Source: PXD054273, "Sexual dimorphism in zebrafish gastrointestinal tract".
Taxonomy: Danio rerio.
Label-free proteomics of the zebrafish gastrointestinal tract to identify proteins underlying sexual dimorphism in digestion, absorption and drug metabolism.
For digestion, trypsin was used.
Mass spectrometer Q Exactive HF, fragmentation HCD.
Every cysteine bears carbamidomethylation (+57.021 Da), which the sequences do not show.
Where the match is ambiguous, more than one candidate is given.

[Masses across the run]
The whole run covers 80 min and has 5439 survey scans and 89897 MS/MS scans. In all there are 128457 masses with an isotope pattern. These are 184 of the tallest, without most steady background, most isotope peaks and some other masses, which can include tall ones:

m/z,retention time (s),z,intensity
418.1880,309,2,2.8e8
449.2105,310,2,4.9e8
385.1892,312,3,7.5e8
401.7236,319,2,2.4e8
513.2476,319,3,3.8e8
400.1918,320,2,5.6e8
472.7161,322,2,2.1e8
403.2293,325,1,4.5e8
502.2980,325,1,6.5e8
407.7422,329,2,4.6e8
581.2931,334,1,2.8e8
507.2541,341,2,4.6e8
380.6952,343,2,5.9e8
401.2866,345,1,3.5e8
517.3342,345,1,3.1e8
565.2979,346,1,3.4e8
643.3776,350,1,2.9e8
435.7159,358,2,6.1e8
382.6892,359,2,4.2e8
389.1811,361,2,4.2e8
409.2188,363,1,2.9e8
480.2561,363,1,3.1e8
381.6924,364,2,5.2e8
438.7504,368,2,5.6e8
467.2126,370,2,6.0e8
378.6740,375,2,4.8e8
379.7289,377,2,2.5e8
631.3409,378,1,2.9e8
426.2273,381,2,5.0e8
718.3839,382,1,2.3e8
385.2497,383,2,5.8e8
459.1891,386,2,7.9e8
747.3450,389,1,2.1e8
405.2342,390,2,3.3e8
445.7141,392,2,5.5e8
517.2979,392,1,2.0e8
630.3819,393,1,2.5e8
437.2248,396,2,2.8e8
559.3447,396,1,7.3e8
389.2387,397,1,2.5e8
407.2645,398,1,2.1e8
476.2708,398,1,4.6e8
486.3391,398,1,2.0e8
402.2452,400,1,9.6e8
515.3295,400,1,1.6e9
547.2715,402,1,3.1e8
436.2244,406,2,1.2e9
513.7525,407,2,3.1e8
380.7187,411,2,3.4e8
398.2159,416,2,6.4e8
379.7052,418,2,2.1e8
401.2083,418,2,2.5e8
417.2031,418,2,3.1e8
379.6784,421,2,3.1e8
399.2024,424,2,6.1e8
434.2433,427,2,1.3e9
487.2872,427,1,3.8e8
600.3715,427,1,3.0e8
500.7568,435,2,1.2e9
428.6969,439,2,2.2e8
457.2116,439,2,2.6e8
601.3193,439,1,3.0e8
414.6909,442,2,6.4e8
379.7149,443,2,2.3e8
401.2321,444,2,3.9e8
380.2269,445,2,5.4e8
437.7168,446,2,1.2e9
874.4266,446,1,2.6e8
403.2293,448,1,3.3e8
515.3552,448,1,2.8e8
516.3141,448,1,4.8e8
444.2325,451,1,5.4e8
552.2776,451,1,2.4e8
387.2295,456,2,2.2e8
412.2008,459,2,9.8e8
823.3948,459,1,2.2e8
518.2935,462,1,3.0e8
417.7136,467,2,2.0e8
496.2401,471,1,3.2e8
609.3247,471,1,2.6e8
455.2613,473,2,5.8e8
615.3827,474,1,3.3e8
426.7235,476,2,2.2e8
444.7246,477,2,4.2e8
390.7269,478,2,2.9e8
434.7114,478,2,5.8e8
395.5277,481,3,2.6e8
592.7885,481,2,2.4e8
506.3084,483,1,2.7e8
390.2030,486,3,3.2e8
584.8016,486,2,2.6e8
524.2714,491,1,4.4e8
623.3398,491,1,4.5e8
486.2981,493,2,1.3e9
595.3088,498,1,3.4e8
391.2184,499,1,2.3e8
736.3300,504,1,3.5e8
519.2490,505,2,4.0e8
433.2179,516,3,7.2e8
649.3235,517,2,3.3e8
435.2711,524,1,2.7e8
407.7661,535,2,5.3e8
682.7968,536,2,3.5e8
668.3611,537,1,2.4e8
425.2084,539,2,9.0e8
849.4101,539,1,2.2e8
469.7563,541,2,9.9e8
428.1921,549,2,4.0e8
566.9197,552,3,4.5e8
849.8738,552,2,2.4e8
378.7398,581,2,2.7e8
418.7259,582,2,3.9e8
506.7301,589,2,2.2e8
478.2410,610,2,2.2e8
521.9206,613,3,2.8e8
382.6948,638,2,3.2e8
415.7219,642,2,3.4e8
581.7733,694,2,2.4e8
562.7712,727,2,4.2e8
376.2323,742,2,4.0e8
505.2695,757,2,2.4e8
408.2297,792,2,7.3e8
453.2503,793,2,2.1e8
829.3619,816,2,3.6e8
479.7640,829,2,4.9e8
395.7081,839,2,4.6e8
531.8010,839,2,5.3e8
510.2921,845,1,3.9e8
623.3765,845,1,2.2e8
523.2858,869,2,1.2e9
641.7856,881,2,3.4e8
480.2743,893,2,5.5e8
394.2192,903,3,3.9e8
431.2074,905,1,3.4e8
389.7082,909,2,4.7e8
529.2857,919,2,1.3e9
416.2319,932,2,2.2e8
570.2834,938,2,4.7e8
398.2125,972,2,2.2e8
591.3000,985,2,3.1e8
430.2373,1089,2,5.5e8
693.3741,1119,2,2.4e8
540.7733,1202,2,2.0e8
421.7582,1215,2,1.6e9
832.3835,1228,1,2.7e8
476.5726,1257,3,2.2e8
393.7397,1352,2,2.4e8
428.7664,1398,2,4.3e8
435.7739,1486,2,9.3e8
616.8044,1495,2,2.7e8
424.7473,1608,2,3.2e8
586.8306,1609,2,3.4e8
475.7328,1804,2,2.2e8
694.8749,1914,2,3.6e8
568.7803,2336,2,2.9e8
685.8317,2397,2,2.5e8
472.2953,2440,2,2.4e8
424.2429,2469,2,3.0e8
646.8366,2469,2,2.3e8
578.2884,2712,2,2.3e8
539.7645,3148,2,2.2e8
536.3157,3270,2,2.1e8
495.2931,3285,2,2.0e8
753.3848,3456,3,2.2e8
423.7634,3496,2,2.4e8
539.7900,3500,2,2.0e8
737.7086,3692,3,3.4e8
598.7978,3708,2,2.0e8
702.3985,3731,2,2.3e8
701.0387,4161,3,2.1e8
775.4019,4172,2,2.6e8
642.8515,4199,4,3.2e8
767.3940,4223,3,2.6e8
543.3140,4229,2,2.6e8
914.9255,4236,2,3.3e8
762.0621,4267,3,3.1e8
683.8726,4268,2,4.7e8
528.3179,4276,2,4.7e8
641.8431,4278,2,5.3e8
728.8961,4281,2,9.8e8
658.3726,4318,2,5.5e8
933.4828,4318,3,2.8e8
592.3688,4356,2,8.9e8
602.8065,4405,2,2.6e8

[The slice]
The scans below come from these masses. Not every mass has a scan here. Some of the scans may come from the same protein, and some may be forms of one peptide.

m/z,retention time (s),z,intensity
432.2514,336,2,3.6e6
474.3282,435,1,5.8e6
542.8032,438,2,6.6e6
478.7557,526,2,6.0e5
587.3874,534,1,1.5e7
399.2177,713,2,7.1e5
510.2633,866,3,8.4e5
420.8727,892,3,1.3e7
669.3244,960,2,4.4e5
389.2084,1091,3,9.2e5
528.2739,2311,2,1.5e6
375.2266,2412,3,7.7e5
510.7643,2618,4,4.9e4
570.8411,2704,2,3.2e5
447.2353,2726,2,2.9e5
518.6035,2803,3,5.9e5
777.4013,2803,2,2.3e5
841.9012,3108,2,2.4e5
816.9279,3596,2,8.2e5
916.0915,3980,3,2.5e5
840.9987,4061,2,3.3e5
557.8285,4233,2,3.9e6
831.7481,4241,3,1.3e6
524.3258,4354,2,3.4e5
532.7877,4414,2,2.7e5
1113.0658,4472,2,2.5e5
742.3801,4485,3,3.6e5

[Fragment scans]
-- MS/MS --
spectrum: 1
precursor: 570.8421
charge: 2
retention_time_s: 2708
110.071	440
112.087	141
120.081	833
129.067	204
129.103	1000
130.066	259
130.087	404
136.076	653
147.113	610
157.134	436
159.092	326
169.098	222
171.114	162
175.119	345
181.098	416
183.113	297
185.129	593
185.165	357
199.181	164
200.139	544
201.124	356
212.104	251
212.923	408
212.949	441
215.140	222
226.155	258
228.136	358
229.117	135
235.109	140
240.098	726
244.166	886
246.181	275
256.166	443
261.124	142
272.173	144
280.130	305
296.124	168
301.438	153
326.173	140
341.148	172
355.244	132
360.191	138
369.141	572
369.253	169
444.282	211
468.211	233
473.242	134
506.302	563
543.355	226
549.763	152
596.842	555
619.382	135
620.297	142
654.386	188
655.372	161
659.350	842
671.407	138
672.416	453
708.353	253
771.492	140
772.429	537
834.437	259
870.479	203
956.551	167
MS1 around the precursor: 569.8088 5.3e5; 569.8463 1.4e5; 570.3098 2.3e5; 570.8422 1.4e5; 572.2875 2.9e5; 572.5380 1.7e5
Marked peaks: Imm-R-NH3 112.087, a2 157.134, y1 175.119, b2 185.129, b3 256.166, y2 272.173, b4 369.253, y4 473.242, y6 659.350, y7 772.429, y9 956.551
Peptide matches: {"ALALISVSNPR": "99%"}
Source protein: 26S proteasome non-ATPase regulatory subunit 2 (psmd2, Q6PHK7)

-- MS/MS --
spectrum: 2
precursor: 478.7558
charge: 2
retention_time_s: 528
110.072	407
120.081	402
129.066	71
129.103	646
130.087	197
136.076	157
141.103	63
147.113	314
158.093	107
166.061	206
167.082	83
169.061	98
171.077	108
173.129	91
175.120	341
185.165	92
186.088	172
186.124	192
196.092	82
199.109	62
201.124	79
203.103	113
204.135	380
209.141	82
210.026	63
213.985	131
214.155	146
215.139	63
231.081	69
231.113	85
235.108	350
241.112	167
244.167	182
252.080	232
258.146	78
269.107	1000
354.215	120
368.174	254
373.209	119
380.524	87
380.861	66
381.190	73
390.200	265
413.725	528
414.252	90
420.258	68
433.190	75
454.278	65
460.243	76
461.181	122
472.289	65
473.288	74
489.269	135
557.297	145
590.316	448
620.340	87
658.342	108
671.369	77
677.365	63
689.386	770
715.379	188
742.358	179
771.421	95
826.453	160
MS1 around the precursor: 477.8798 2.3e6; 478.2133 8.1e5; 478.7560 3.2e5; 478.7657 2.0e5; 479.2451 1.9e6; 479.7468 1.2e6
Marked peaks: y1-H2O 129.103, y1-NH3 130.087, y1 147.113, a2 158.093, b2-NH3 169.061, b2 186.088, y2-H2O 258.146, y3 373.209, y4 460.243, y5 557.297, y6 658.342, y7 771.421
Peptide matches: {"GQITPSPEK": "90%"}
Source protein: Bloodthirsty-related gene family, member 31 (btr31, A0A0R4IVY0)
Further peaks fit a co-eluting peptide: MHVTVGEGK (2+), giving y2 204.135, b2 269.107, b3 368.174, y4 390.200, y5 489.269, y6 590.316, y7 689.386

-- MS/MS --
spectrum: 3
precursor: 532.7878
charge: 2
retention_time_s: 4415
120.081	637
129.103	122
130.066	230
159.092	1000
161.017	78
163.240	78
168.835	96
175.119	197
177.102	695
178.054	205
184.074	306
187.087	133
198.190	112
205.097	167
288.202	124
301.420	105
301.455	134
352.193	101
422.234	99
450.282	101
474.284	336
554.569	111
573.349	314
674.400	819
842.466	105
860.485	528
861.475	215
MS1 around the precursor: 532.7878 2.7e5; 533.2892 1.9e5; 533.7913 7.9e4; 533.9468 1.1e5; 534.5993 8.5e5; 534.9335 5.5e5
Marked peaks: Imm-F 120.081, Imm-W 159.092, y1 175.119, a2 177.102, b2-H2O 187.087, b2 205.097, y2 288.202, y6-NH3^2 422.234, y3 474.284, y4 573.349, y5 674.400, y6-H2O 842.466, y6 860.485
Peptide matches: {"GFWTVWLR": "99%"}
Source protein: Bloodthirsty-related gene family, member 31 (btr31, A0A0R4IVY0)

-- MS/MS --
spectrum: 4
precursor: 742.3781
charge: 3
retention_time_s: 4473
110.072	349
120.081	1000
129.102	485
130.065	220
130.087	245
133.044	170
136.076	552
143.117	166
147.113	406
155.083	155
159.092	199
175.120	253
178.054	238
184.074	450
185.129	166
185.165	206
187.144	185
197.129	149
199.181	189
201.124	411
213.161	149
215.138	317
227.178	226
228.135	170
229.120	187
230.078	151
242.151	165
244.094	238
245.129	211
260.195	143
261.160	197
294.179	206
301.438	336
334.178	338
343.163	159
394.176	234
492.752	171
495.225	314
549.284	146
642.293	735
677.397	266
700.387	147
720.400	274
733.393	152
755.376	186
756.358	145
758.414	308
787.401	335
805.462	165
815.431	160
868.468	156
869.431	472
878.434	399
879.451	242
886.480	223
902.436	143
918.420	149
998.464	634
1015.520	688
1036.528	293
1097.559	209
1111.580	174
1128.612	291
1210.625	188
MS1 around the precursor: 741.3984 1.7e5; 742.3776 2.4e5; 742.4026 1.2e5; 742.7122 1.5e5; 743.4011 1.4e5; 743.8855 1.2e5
Marked peaks: Imm-F 120.081, y1-H2O 129.102, y1-NH3 130.087, Imm-C(cam) 133.044, y1 147.113, b2 185.129, LND internal 343.163, y3 394.176, y4 495.225, y5 642.293, y6 755.376, b7 787.401, b8-H2O 868.468, y7 869.431, b8 886.480, y8 998.464, b9 1015.520, b10-NH3 1111.580, b10 1128.612, y10 1210.625
Peptide matches: {"LALM[+15.9949]LNDVELVENIFTSCK": "99%"}
Source protein: 26S proteasome non-ATPase regulatory subunit 2 (psmd2, Q6PHK7)

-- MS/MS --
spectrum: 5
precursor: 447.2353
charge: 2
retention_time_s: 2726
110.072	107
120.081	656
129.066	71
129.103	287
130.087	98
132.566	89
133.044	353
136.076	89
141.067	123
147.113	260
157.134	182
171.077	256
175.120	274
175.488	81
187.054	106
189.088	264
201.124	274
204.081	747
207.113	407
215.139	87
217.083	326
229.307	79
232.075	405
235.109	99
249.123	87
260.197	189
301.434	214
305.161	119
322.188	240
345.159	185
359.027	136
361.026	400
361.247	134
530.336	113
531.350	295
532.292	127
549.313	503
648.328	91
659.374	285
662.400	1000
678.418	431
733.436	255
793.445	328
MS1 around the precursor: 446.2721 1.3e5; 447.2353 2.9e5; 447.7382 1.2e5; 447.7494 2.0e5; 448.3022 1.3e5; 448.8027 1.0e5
Marked peaks: Imm-F 120.081, a1 133.044, y1 175.120, a2 204.081, b2 232.075, y2-NH3 305.161, y2 322.188, b3 345.159, y4-NH3 532.292, y4 549.313, y5 662.400, y6 733.436
Peptide matches: {"CALNIFR": "98%"}
Source protein: 26S proteasome non-ATPase regulatory subunit 2 (psmd2, Q6PHK7)

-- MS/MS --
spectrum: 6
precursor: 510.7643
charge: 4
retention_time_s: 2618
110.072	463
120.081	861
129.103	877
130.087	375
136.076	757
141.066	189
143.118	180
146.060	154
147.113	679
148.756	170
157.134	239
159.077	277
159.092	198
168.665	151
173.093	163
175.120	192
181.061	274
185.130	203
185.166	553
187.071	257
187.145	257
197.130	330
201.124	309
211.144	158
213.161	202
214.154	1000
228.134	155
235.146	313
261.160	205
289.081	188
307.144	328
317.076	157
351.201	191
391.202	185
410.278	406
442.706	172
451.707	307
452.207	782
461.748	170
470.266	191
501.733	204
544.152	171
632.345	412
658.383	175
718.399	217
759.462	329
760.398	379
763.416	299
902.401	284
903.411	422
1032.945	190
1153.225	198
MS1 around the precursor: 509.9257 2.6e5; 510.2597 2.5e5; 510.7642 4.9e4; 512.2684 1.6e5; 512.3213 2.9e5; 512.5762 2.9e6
Marked peaks: none made
Peptide matches: no confident match

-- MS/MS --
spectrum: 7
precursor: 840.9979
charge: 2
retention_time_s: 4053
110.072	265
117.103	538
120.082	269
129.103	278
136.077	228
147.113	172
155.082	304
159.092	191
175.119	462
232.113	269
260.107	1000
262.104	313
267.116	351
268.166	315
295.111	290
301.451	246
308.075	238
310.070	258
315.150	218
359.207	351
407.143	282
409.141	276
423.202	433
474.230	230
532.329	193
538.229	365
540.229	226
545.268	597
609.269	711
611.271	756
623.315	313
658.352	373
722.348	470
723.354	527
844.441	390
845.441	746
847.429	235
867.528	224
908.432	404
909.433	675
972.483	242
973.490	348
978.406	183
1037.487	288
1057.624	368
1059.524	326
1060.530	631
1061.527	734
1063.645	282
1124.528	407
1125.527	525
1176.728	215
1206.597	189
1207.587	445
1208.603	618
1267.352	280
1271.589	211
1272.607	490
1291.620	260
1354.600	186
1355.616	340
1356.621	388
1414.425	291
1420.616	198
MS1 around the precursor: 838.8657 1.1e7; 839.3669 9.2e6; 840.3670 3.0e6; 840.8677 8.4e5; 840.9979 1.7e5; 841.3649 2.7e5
Marked peaks: b10^2 532.329, b8 867.528, b10 1063.645, b11 1176.728
Peptide matches: {"NSKPLIITPVIITSAN": "60%", "something else": "40%"}
Source protein: Bloodthirsty-related gene family, member 31 (btr31, A0A0R4IVY0), if the peptide is right

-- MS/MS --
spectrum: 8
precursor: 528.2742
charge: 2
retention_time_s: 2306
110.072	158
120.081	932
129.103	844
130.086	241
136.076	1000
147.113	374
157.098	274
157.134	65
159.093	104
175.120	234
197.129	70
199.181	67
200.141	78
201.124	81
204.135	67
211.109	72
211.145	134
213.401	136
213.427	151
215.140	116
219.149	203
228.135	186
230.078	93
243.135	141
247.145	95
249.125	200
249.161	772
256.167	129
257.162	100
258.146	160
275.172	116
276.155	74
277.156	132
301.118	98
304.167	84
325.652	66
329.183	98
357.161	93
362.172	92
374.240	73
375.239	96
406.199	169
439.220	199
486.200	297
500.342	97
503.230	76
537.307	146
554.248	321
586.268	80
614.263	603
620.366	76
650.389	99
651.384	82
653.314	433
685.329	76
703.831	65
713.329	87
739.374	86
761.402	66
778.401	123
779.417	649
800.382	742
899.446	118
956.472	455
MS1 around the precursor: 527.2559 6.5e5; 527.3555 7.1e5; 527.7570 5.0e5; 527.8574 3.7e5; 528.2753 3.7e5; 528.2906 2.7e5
Marked peaks: Imm-F 120.081, a2 129.103, y1-NH3 130.086, Imm-Y 136.076, y1 147.113, b2 157.098, VF-CO internal 219.149, VF internal 247.145, b3 256.167, y2-H2O 258.146, y2 276.155, GVF internal 304.167, FVD internal 362.172, y3 439.220, y4 554.248, y5 653.314, y6 800.382, y7 899.446, y8 956.472
Peptide matches: {"VGVFVDYEK": "99%"}
Source protein: Bloodthirsty-related gene family, member 31 (btr31, A0A0R4IVY0)
Further peaks fit a co-eluting peptide: YIEIYVQK (2+), giving y2 275.172, b2 277.156, y3 374.240, b3 406.199, y4 537.307, y5 650.389

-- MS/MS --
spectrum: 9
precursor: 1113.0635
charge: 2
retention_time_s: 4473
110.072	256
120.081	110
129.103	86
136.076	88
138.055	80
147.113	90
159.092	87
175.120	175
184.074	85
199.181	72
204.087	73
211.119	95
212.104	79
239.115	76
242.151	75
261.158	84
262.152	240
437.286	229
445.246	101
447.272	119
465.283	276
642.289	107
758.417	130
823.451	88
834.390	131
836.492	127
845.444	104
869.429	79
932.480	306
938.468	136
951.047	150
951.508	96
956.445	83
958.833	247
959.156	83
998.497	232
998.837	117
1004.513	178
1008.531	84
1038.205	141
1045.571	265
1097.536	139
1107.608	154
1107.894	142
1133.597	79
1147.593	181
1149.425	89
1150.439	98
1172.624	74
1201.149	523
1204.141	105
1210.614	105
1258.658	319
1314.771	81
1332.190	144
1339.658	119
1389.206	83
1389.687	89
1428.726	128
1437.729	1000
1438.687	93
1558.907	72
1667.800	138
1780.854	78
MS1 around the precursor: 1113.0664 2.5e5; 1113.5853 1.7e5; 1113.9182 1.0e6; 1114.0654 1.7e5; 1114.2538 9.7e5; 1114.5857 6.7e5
The same neutral mass as scan 4, in a different charge state and at about the same time. Shared peaks include scan 4's y1, y5, y7 and y10.
Marked peaks: Imm-F 120.081, y1-H2O 129.103, y1 147.113, b4 445.246, y5 642.289, y14^2 834.390, y7 869.429, b9-NH3 998.497, y9 1097.536, y10 1210.614, y11 1339.658, y14 1667.800, y15 1780.854
Peptide matches: {"LALM[+15.9949]LNDVELVENIFTSCK": "90%"}
Source protein: 26S proteasome non-ATPase regulatory subunit 2 (psmd2, Q6PHK7)

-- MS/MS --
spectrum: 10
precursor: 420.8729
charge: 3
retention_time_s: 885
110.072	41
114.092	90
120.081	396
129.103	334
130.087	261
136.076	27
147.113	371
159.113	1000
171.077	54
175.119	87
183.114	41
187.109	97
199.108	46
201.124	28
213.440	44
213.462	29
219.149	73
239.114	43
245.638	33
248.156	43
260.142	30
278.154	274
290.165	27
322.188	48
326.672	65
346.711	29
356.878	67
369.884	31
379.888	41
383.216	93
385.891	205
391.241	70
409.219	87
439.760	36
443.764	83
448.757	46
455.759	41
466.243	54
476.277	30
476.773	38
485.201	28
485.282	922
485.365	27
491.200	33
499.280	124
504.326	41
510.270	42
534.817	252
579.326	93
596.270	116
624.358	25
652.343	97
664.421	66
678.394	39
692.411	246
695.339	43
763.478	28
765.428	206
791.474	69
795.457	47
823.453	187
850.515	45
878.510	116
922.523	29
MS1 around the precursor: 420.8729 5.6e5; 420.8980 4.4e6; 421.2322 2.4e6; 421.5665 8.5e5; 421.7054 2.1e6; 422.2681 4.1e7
Marked peaks: none made
Peptide matches: unknown

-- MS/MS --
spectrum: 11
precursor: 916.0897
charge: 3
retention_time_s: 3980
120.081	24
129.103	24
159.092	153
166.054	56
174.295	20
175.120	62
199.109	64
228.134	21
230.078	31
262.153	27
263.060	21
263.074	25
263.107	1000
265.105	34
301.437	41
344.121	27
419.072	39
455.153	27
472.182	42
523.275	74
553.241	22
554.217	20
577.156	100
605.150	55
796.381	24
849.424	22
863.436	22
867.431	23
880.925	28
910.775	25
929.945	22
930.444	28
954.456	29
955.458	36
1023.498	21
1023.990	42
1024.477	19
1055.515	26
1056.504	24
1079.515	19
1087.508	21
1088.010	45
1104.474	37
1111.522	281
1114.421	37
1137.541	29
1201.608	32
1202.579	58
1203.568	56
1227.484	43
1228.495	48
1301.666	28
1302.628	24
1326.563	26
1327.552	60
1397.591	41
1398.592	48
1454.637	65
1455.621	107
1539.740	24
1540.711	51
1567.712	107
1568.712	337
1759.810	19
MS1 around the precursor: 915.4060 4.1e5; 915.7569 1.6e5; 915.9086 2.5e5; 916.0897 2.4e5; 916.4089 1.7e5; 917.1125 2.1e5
Marked peaks: Imm-F 120.081, Imm-W 159.092, y1 175.120, b2 230.078, b3 344.121, b4-NH3 455.153, b4 472.182, y4 523.275, b5-H2O 553.241, b5-NH3 554.217, y6 796.381, y7 867.431, y16^2 929.945, y16^2 M+1 930.444, y8 954.456, y8 M+1 955.458, y9 1055.515, y18^2 1087.508, y18^2 M+1 1088.010, y10 1202.579, y11 1301.666, y13-H2O 1539.740, y13-NH3 1540.711, y15 1759.810
Peptide matches: {"NDNQVEWVSDQQVFTSACLPNHR at M+2": "95%"}
Source protein: Uncharacterized protein isoform X1 (neu3.4, A0AC58IA72)

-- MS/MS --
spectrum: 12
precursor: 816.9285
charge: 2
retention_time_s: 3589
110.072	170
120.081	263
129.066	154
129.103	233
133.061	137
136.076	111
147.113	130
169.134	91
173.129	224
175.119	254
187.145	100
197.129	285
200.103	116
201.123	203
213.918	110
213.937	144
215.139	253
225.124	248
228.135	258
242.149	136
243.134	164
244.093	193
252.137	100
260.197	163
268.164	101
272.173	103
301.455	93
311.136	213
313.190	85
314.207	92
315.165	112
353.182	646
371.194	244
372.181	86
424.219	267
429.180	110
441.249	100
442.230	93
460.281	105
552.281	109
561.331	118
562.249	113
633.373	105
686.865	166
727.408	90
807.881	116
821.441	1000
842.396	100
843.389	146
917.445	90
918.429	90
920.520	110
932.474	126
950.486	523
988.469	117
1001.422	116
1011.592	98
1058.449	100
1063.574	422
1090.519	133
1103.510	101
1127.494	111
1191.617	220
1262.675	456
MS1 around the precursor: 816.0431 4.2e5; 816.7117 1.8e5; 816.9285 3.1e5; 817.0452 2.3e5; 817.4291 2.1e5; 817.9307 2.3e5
Marked peaks: y1-H2O 129.103, Imm-Y 136.076, y1 147.113, QA internal 200.103, a2 215.139, b2-H2O 225.124, LQ internal 242.149, b2 243.134, y2 260.197, LQA internal 313.190, b3-H2O 353.182, b3 371.194, b4-H2O 424.219, LQAQ internal 441.249, b4 442.230, y4 460.281, b5-H2O 552.281, y5 561.331, PYTAE internal 562.249, y12-H2O^2 686.865, y7 821.441, y8-H2O 932.474, y8 950.486, y9 1063.574, y10 1191.617, y11 1262.675
Peptide matches: {"ELQAQLEPYTAELK": "99%"}
Source protein: a variant or close relative of Apolipoprotein A-IV b, tandem duplicate 2 isoform X1 (apoa4b.2, A0AC58HH79)

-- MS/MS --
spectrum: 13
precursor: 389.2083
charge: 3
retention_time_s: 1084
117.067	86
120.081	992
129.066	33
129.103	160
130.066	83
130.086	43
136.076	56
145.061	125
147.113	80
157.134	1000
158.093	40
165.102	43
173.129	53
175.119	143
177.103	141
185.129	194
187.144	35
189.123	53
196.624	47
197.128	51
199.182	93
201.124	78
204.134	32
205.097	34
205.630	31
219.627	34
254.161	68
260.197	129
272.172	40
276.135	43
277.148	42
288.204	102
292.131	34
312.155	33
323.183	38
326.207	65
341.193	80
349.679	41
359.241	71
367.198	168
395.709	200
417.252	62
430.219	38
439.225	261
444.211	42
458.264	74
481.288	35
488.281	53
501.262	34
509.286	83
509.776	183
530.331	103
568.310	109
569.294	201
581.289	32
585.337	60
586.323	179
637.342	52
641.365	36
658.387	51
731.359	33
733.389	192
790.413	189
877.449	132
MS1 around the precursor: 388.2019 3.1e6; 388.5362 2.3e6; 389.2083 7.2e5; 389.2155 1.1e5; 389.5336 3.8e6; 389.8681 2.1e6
Marked peaks: Imm-F 120.081, Imm-Y 136.076, y1-NH3 158.093, y1 175.119, y2 288.204, y3 359.241, y4 488.281, y8-NH3^2 501.262, y8^2 509.776, y5-NH3 568.310, b4 581.289, y5 585.337
Peptide matches: {"FNRYPEALR": "99%"}
Source protein: 26S proteasome non-ATPase regulatory subunit 2 (psmd2, Q6PHK7)
Further peaks fit a co-eluting peptide: RPSPAQLELR (3+), giving b2 254.161, b3 341.193, b5 509.286, y4 530.331, b6 637.342, y5 658.387

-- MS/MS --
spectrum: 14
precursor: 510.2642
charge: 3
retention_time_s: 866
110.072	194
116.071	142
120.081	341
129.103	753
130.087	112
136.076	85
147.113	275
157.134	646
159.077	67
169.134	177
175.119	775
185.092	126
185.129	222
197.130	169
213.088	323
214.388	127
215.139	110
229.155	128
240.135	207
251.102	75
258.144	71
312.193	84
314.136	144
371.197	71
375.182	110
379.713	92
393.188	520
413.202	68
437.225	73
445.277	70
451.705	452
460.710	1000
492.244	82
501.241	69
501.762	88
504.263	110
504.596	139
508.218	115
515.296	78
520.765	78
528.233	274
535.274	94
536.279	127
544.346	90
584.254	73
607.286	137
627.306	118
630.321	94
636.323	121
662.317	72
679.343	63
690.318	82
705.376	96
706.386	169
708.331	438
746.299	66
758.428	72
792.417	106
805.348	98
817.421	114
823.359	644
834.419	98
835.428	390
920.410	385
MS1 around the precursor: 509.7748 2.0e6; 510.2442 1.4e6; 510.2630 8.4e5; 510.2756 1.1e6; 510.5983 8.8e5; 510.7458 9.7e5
Marked peaks: Imm-H 110.072, Imm-F 120.081, y1-H2O 129.103, y1-NH3 130.087, y1 147.113, b2-H2O 240.135, b2 258.144, parent-H2O^3 504.263, parent-H2O^3 M+1 504.596, y8-NH3^2 520.765, y10^2 636.323, y5-NH3 662.317, y5 679.343, y6 792.417
Peptide matches: {"EKVDQHLQEFQK": "90%"}
Source protein: Apolipoprotein A-IV b, tandem duplicate 2 isoform X1 (apoa4b.2, A0AC58HH79)

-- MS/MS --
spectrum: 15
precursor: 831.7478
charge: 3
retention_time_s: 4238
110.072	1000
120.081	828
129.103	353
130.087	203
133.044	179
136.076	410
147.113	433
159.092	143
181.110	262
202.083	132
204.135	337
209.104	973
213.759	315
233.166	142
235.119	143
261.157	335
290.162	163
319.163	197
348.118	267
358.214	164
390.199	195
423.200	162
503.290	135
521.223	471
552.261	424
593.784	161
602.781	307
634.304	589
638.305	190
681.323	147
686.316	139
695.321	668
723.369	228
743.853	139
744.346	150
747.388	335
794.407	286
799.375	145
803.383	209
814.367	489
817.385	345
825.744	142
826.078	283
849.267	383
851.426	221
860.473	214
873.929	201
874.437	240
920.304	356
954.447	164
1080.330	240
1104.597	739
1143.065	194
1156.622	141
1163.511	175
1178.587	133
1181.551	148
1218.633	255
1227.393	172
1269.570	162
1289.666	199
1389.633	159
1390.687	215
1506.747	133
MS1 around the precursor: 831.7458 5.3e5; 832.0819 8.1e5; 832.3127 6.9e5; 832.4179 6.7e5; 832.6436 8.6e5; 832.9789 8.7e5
Marked peaks: Imm-H 110.072, Imm-F 120.081, y1-H2O 129.103, y1-NH3 130.087, y1 147.113, a2 181.110, y2 204.135, b2 209.104, b3-H2O 290.162, y3 319.163, PFL internal 358.214, b4 423.200, y5 521.223, b10^2 552.261, b11-H2O^2 593.784, b11^2 602.781, y6 634.304, b12^2 638.305, b13-H2O^2 686.316, b13^2 695.321, b14^2 743.853, y7 747.388, b15^2 817.385, parent-H2O^3 825.744, parent-NH3^3 826.078, b8 851.426, y8 860.473, b16^2 873.929, b16^2 M+1 874.437, y10 1104.597, y21^2 1143.065, y22^2 1178.587, y11 1218.633, y12 1289.666, b13 1389.633
Peptide matches: {"HAVDVTLDHDTANPFLILSDDGK": "99%"}
Source protein: a variant or close relative of Bloodthirsty-related gene family, member 31 (btr31, A0A0R4IVY0)

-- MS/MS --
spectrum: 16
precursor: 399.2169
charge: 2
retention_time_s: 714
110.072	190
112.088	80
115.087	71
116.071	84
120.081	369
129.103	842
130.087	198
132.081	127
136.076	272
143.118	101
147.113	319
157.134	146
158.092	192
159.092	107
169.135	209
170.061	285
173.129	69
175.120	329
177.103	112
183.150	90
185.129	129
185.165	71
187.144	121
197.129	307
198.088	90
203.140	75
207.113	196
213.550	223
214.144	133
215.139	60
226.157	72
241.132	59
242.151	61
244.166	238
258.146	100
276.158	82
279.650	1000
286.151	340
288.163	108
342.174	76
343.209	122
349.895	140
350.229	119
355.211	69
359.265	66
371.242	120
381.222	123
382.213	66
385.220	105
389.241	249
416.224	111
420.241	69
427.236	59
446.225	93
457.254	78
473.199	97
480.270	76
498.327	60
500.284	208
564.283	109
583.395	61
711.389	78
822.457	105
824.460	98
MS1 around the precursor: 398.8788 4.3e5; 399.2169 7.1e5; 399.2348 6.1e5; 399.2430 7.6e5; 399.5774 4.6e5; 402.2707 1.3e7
Marked peaks: Imm-R-NH3 112.088, y1-NH3 158.092, y1 175.120, y3 343.209, y4 457.254
Peptide matches: {"KDPNAPR": "90%"}
Source protein: High mobility group protein B3b (hmgb3b, Q567G0)

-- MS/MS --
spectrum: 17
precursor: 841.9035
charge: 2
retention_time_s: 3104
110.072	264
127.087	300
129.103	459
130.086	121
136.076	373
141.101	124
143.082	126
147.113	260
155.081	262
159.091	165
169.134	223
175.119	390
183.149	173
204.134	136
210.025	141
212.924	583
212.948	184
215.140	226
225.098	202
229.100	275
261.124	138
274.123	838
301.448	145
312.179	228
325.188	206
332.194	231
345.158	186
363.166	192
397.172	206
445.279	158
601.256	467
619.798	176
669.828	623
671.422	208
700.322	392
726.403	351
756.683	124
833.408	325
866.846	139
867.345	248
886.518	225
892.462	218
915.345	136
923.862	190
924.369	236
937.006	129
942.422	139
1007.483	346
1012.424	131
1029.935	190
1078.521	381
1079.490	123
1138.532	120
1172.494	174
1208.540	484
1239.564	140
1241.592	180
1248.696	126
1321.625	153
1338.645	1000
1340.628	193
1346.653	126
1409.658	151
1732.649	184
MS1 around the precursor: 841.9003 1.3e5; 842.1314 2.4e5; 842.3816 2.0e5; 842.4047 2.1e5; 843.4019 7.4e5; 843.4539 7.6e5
Marked peaks: y1-H2O 129.103, y1-NH3 130.086, Imm-Y 136.076, b2 143.082, y1 147.113, b3 274.123, b4 345.158, y12^2 669.828, y8 892.462, y9 1007.483, y10 1078.521, y11 1241.592, y12-NH3 1321.625, y12 1338.645, y13 1409.658
Peptide matches: {"AAMAPYADSLDSETLK": "99%"}
Source protein: Apolipoprotein A-IV b, tandem duplicate 2 isoform X1 (apoa4b.2, A0AC58HH79)

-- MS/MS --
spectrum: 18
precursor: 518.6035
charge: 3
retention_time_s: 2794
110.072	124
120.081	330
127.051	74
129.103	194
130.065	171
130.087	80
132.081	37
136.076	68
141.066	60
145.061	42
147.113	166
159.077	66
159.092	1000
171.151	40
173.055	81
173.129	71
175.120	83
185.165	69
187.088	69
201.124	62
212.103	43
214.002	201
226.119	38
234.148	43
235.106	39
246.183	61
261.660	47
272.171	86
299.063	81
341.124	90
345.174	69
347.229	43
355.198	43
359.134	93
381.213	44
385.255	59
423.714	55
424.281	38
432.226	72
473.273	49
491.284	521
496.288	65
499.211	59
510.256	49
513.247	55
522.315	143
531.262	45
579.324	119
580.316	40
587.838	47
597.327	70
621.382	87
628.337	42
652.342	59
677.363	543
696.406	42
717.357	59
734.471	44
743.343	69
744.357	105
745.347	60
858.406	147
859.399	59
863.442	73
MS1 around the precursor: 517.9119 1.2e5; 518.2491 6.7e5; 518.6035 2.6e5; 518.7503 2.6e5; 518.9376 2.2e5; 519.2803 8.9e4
Marked peaks: Imm-F 120.081, y1-H2O 129.103, y1-NH3 130.087, y1 147.113, b2-NH3 226.119, y2 234.148, y3 381.213, b5 496.288, y4 510.256, b6-H2O 579.324, b6-NH3 580.316, b6 597.327, b7 696.406, y6 744.357, y7 858.406
Peptide matches: {"KNPGVTVNFSEFSK": "99%"}
Source protein: High mobility group protein B3b (hmgb3b, Q567G0)
Further peaks fit a co-eluting peptide: GDWWGSTVK (2+), giving b2 173.055, y2 246.183, y3 347.229, b3 359.134, y5 491.284, y6 677.363, y7 863.442

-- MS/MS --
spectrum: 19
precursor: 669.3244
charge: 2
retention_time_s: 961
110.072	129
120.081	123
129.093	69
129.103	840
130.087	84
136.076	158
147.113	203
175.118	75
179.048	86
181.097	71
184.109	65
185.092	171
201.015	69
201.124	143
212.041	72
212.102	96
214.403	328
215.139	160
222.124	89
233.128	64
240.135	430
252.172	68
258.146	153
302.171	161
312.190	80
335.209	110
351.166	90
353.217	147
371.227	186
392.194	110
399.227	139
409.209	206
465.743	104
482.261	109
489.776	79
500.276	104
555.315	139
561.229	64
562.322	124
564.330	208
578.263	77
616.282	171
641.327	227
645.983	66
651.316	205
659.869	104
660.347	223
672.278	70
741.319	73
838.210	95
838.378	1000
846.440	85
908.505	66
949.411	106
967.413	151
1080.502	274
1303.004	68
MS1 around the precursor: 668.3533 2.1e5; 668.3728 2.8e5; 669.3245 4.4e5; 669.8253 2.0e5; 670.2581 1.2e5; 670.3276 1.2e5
Marked peaks: y1-H2O 129.103, y1-NH3 130.087, Imm-Y 136.076, y1 147.113, b2-H2O 240.135, b2 258.146, b3-H2O 353.217, b3 371.227, y3 392.194, b4-H2O 482.261, b4 500.276, y5-NH3 561.229, y5 578.263, y6 741.319, y7 838.378, y8-H2O 949.411, y8 967.413, y9 1080.502
Peptide matches: {"EKLEPYADNMK": "99%"}
Source protein: Apolipoprotein A-IV b, tandem duplicate 2 isoform X1 (apoa4b.2, A0AC58HH79)

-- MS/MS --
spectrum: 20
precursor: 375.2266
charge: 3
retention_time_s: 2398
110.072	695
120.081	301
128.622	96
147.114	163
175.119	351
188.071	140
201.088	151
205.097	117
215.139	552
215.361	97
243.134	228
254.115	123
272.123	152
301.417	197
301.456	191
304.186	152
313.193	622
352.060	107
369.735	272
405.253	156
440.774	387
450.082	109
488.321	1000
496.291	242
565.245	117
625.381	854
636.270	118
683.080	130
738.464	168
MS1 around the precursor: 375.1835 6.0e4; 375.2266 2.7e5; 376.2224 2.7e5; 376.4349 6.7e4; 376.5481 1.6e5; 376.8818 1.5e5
Marked peaks: Imm-H 110.072, y1 175.119, EA internal 201.088, a2 215.139, b2 243.134, EAA-H2O internal 254.115, EAA internal 272.123, y5-H2O^2 304.186, y5^2 313.193, y6^2 369.735, y7^2 405.253, y8^2 440.774, y4 488.321, y9-H2O^2 496.291, y5 625.381, y6 738.464
Peptide matches: {"LEAALHSLLR at M+1": "99%"}
Source protein: Family with sequence similarity 49 member Bb (fam49bb, Q6NYL6)

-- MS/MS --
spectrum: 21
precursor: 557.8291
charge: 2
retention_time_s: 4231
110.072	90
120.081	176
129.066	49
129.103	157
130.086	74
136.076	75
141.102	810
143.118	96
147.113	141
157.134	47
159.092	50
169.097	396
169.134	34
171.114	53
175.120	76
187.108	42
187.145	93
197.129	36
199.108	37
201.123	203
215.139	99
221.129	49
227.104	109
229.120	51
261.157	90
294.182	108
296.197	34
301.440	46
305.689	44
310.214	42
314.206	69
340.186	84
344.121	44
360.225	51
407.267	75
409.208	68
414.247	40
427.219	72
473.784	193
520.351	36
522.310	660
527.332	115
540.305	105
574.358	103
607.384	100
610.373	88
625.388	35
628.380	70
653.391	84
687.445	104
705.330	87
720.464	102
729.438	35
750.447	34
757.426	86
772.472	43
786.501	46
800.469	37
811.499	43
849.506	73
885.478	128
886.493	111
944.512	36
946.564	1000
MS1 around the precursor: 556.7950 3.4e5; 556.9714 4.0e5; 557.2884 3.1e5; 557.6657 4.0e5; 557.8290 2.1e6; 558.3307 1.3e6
Marked peaks: Imm-F 120.081, y1-H2O 129.103, y1-NH3 130.086, a2 141.102, y1 147.113, b2 169.097, PE-CO internal 199.108, IS internal 201.123, PE internal 227.104, y2 294.182, ISI-H2O internal 296.197, ISI internal 314.206, PEI internal 340.186, y3 407.267, PEIS internal 427.219, y8^2 473.784, y4 520.351, y9^2 522.310, PEISI internal 540.305, y5 607.384, PEISIL internal 653.391, y6 720.464, y7 849.506, y8 946.564
Peptide matches: {"APPEISILFK": "99%"}
Source protein: Uncharacterized protein isoform X1 (neu3.4, A0AC58IA72)

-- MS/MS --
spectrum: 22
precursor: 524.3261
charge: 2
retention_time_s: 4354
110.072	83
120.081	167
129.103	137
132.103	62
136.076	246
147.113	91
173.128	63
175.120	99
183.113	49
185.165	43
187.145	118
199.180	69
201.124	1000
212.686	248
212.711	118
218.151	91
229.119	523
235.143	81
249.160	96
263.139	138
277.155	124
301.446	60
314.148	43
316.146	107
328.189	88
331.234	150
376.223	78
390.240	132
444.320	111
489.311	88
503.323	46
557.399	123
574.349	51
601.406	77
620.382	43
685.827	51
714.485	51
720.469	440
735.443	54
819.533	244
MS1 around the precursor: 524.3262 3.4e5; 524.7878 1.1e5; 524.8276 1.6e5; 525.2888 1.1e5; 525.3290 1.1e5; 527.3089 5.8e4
Marked peaks: y1-H2O 129.103, Imm-Y 136.076, y1 147.113, a2 201.124, y2 218.151, b2 229.119, VY-CO internal 235.143, YI-CO internal 249.160, VY internal 263.139, YI internal 277.155, b3 328.189, y3 331.234, LVY internal 376.223, YIL internal 390.240, y4 444.320, LVYI internal 489.311, YILL internal 503.323, y5 557.399, y6 720.469, y7 819.533
Peptide matches: {"DLVYILLAK": "99%"}
Source protein: Integrator complex subunit 8 (ints8, A3KQN9)

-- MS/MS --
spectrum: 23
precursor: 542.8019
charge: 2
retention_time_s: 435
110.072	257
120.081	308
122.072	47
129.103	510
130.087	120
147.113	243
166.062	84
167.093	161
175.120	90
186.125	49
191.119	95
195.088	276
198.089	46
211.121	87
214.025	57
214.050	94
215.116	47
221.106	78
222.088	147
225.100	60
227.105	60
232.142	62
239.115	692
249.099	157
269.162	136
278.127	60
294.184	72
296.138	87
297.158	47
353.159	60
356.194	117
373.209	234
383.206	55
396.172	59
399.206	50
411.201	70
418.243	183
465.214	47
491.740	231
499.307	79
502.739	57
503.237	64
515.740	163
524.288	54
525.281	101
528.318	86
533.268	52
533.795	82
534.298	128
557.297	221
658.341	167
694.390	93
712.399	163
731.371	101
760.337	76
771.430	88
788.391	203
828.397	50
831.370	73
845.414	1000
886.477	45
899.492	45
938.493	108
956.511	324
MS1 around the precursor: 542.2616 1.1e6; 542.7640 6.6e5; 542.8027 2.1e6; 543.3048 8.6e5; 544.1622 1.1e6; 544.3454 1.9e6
Compared with scan 2, this peptide measures about 128.09 Da heavier. Shared peaks include that scan's y1, y3, y5, y6 and y7.
Marked peaks: y1-H2O 129.103, y1-NH3 130.087, y1 147.113, b2 186.125, b3-NH3 297.158, y3 373.209, b5 528.318, parent-H2O^2 533.795, parent-NH3^2 534.298, y5 557.297, y6 658.341, b7-H2O 694.390, b7 712.399, y7 771.430, y8 899.492, b9 938.493, y9 956.511
Peptide matches: {"KGQITPSPEK": "99%"}
Source protein: Bloodthirsty-related gene family, member 31 (btr31, A0A0R4IVY0)

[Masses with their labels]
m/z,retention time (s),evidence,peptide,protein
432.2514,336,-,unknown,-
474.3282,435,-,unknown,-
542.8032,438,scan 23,KGQITPSPEK,btr31
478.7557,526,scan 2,GQITPSPEK,btr31
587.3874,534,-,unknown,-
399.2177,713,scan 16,KDPNAPR,hmgb3b
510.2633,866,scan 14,EKVDQHLQEFQK,apoa4b.2
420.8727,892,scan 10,unknown,-
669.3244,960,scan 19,EKLEPYADNMK,apoa4b.2
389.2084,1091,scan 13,FNRYPEALR,psmd2
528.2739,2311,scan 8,VGVFVDYEK,btr31
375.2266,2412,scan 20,LEAALHSLLR at M+1,fam49bb
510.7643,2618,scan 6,unknown,-
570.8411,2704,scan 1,ALALISVSNPR,psmd2
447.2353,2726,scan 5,CALNIFR,psmd2
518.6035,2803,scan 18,KNPGVTVNFSEFSK,hmgb3b
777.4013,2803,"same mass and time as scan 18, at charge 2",KNPGVTVNFSEFSK,hmgb3b
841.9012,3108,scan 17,AAMAPYADSLDSETLK,apoa4b.2
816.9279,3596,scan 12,ELQAQLEPYTAELK,a variant or close relative of apoa4b.2
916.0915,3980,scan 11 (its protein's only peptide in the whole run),NDNQVEWVSDQQVFTSACLPNHR at M+2,neu3.4 (rests on one peptide)
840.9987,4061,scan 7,NSKPLIITPVIITSAN (uncertain),"btr31, if the peptide is right"
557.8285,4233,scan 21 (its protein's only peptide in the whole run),APPEISILFK,neu3.4 (rests on one peptide)
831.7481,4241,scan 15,HAVDVTLDHDTANPFLILSDDGK,a variant or close relative of btr31
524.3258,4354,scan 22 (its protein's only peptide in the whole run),DLVYILLAK,ints8 (rests on one peptide)
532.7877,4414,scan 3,GFWTVWLR,btr31
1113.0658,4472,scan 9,LALM[+15.9949]LNDVELVENIFTSCK,psmd2
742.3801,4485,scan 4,LALM[+15.9949]LNDVELVENIFTSCK,psmd2

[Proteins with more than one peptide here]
- Scans 1, 4, 5, 9 and 13: 4 peptides of 26S proteasome non-ATPase regulatory subunit 2 (psmd2, Q6PHK7). These scans cover residues 241-247, 249-276 and 682-692 of its 897 residues.
- Scans 2, 3, 8, 15 and 23: 5 peptides of Bloodthirsty-related gene family, member 31 (btr31, A0A0R4IVY0) or of its close relatives. Scan 7 may belong here too.
- Scans 11 and 21: 2 peptides of Uncharacterized protein isoform X1 (neu3.4, A0AC58IA72). These scans cover residues 36-45 and 98-120 of its 414 residues.
- Scans 12, 14, 17 and 19: 4 peptides of Apolipoprotein A-IV b, tandem duplicate 2 isoform X1 (apoa4b.2, A0AC58HH79) or of its close relatives.
- Scans 16 and 18: 2 peptides of High mobility group protein B3b (hmgb3b, Q567G0). These scans cover residues 30-43 and 89-95 of its 198 residues.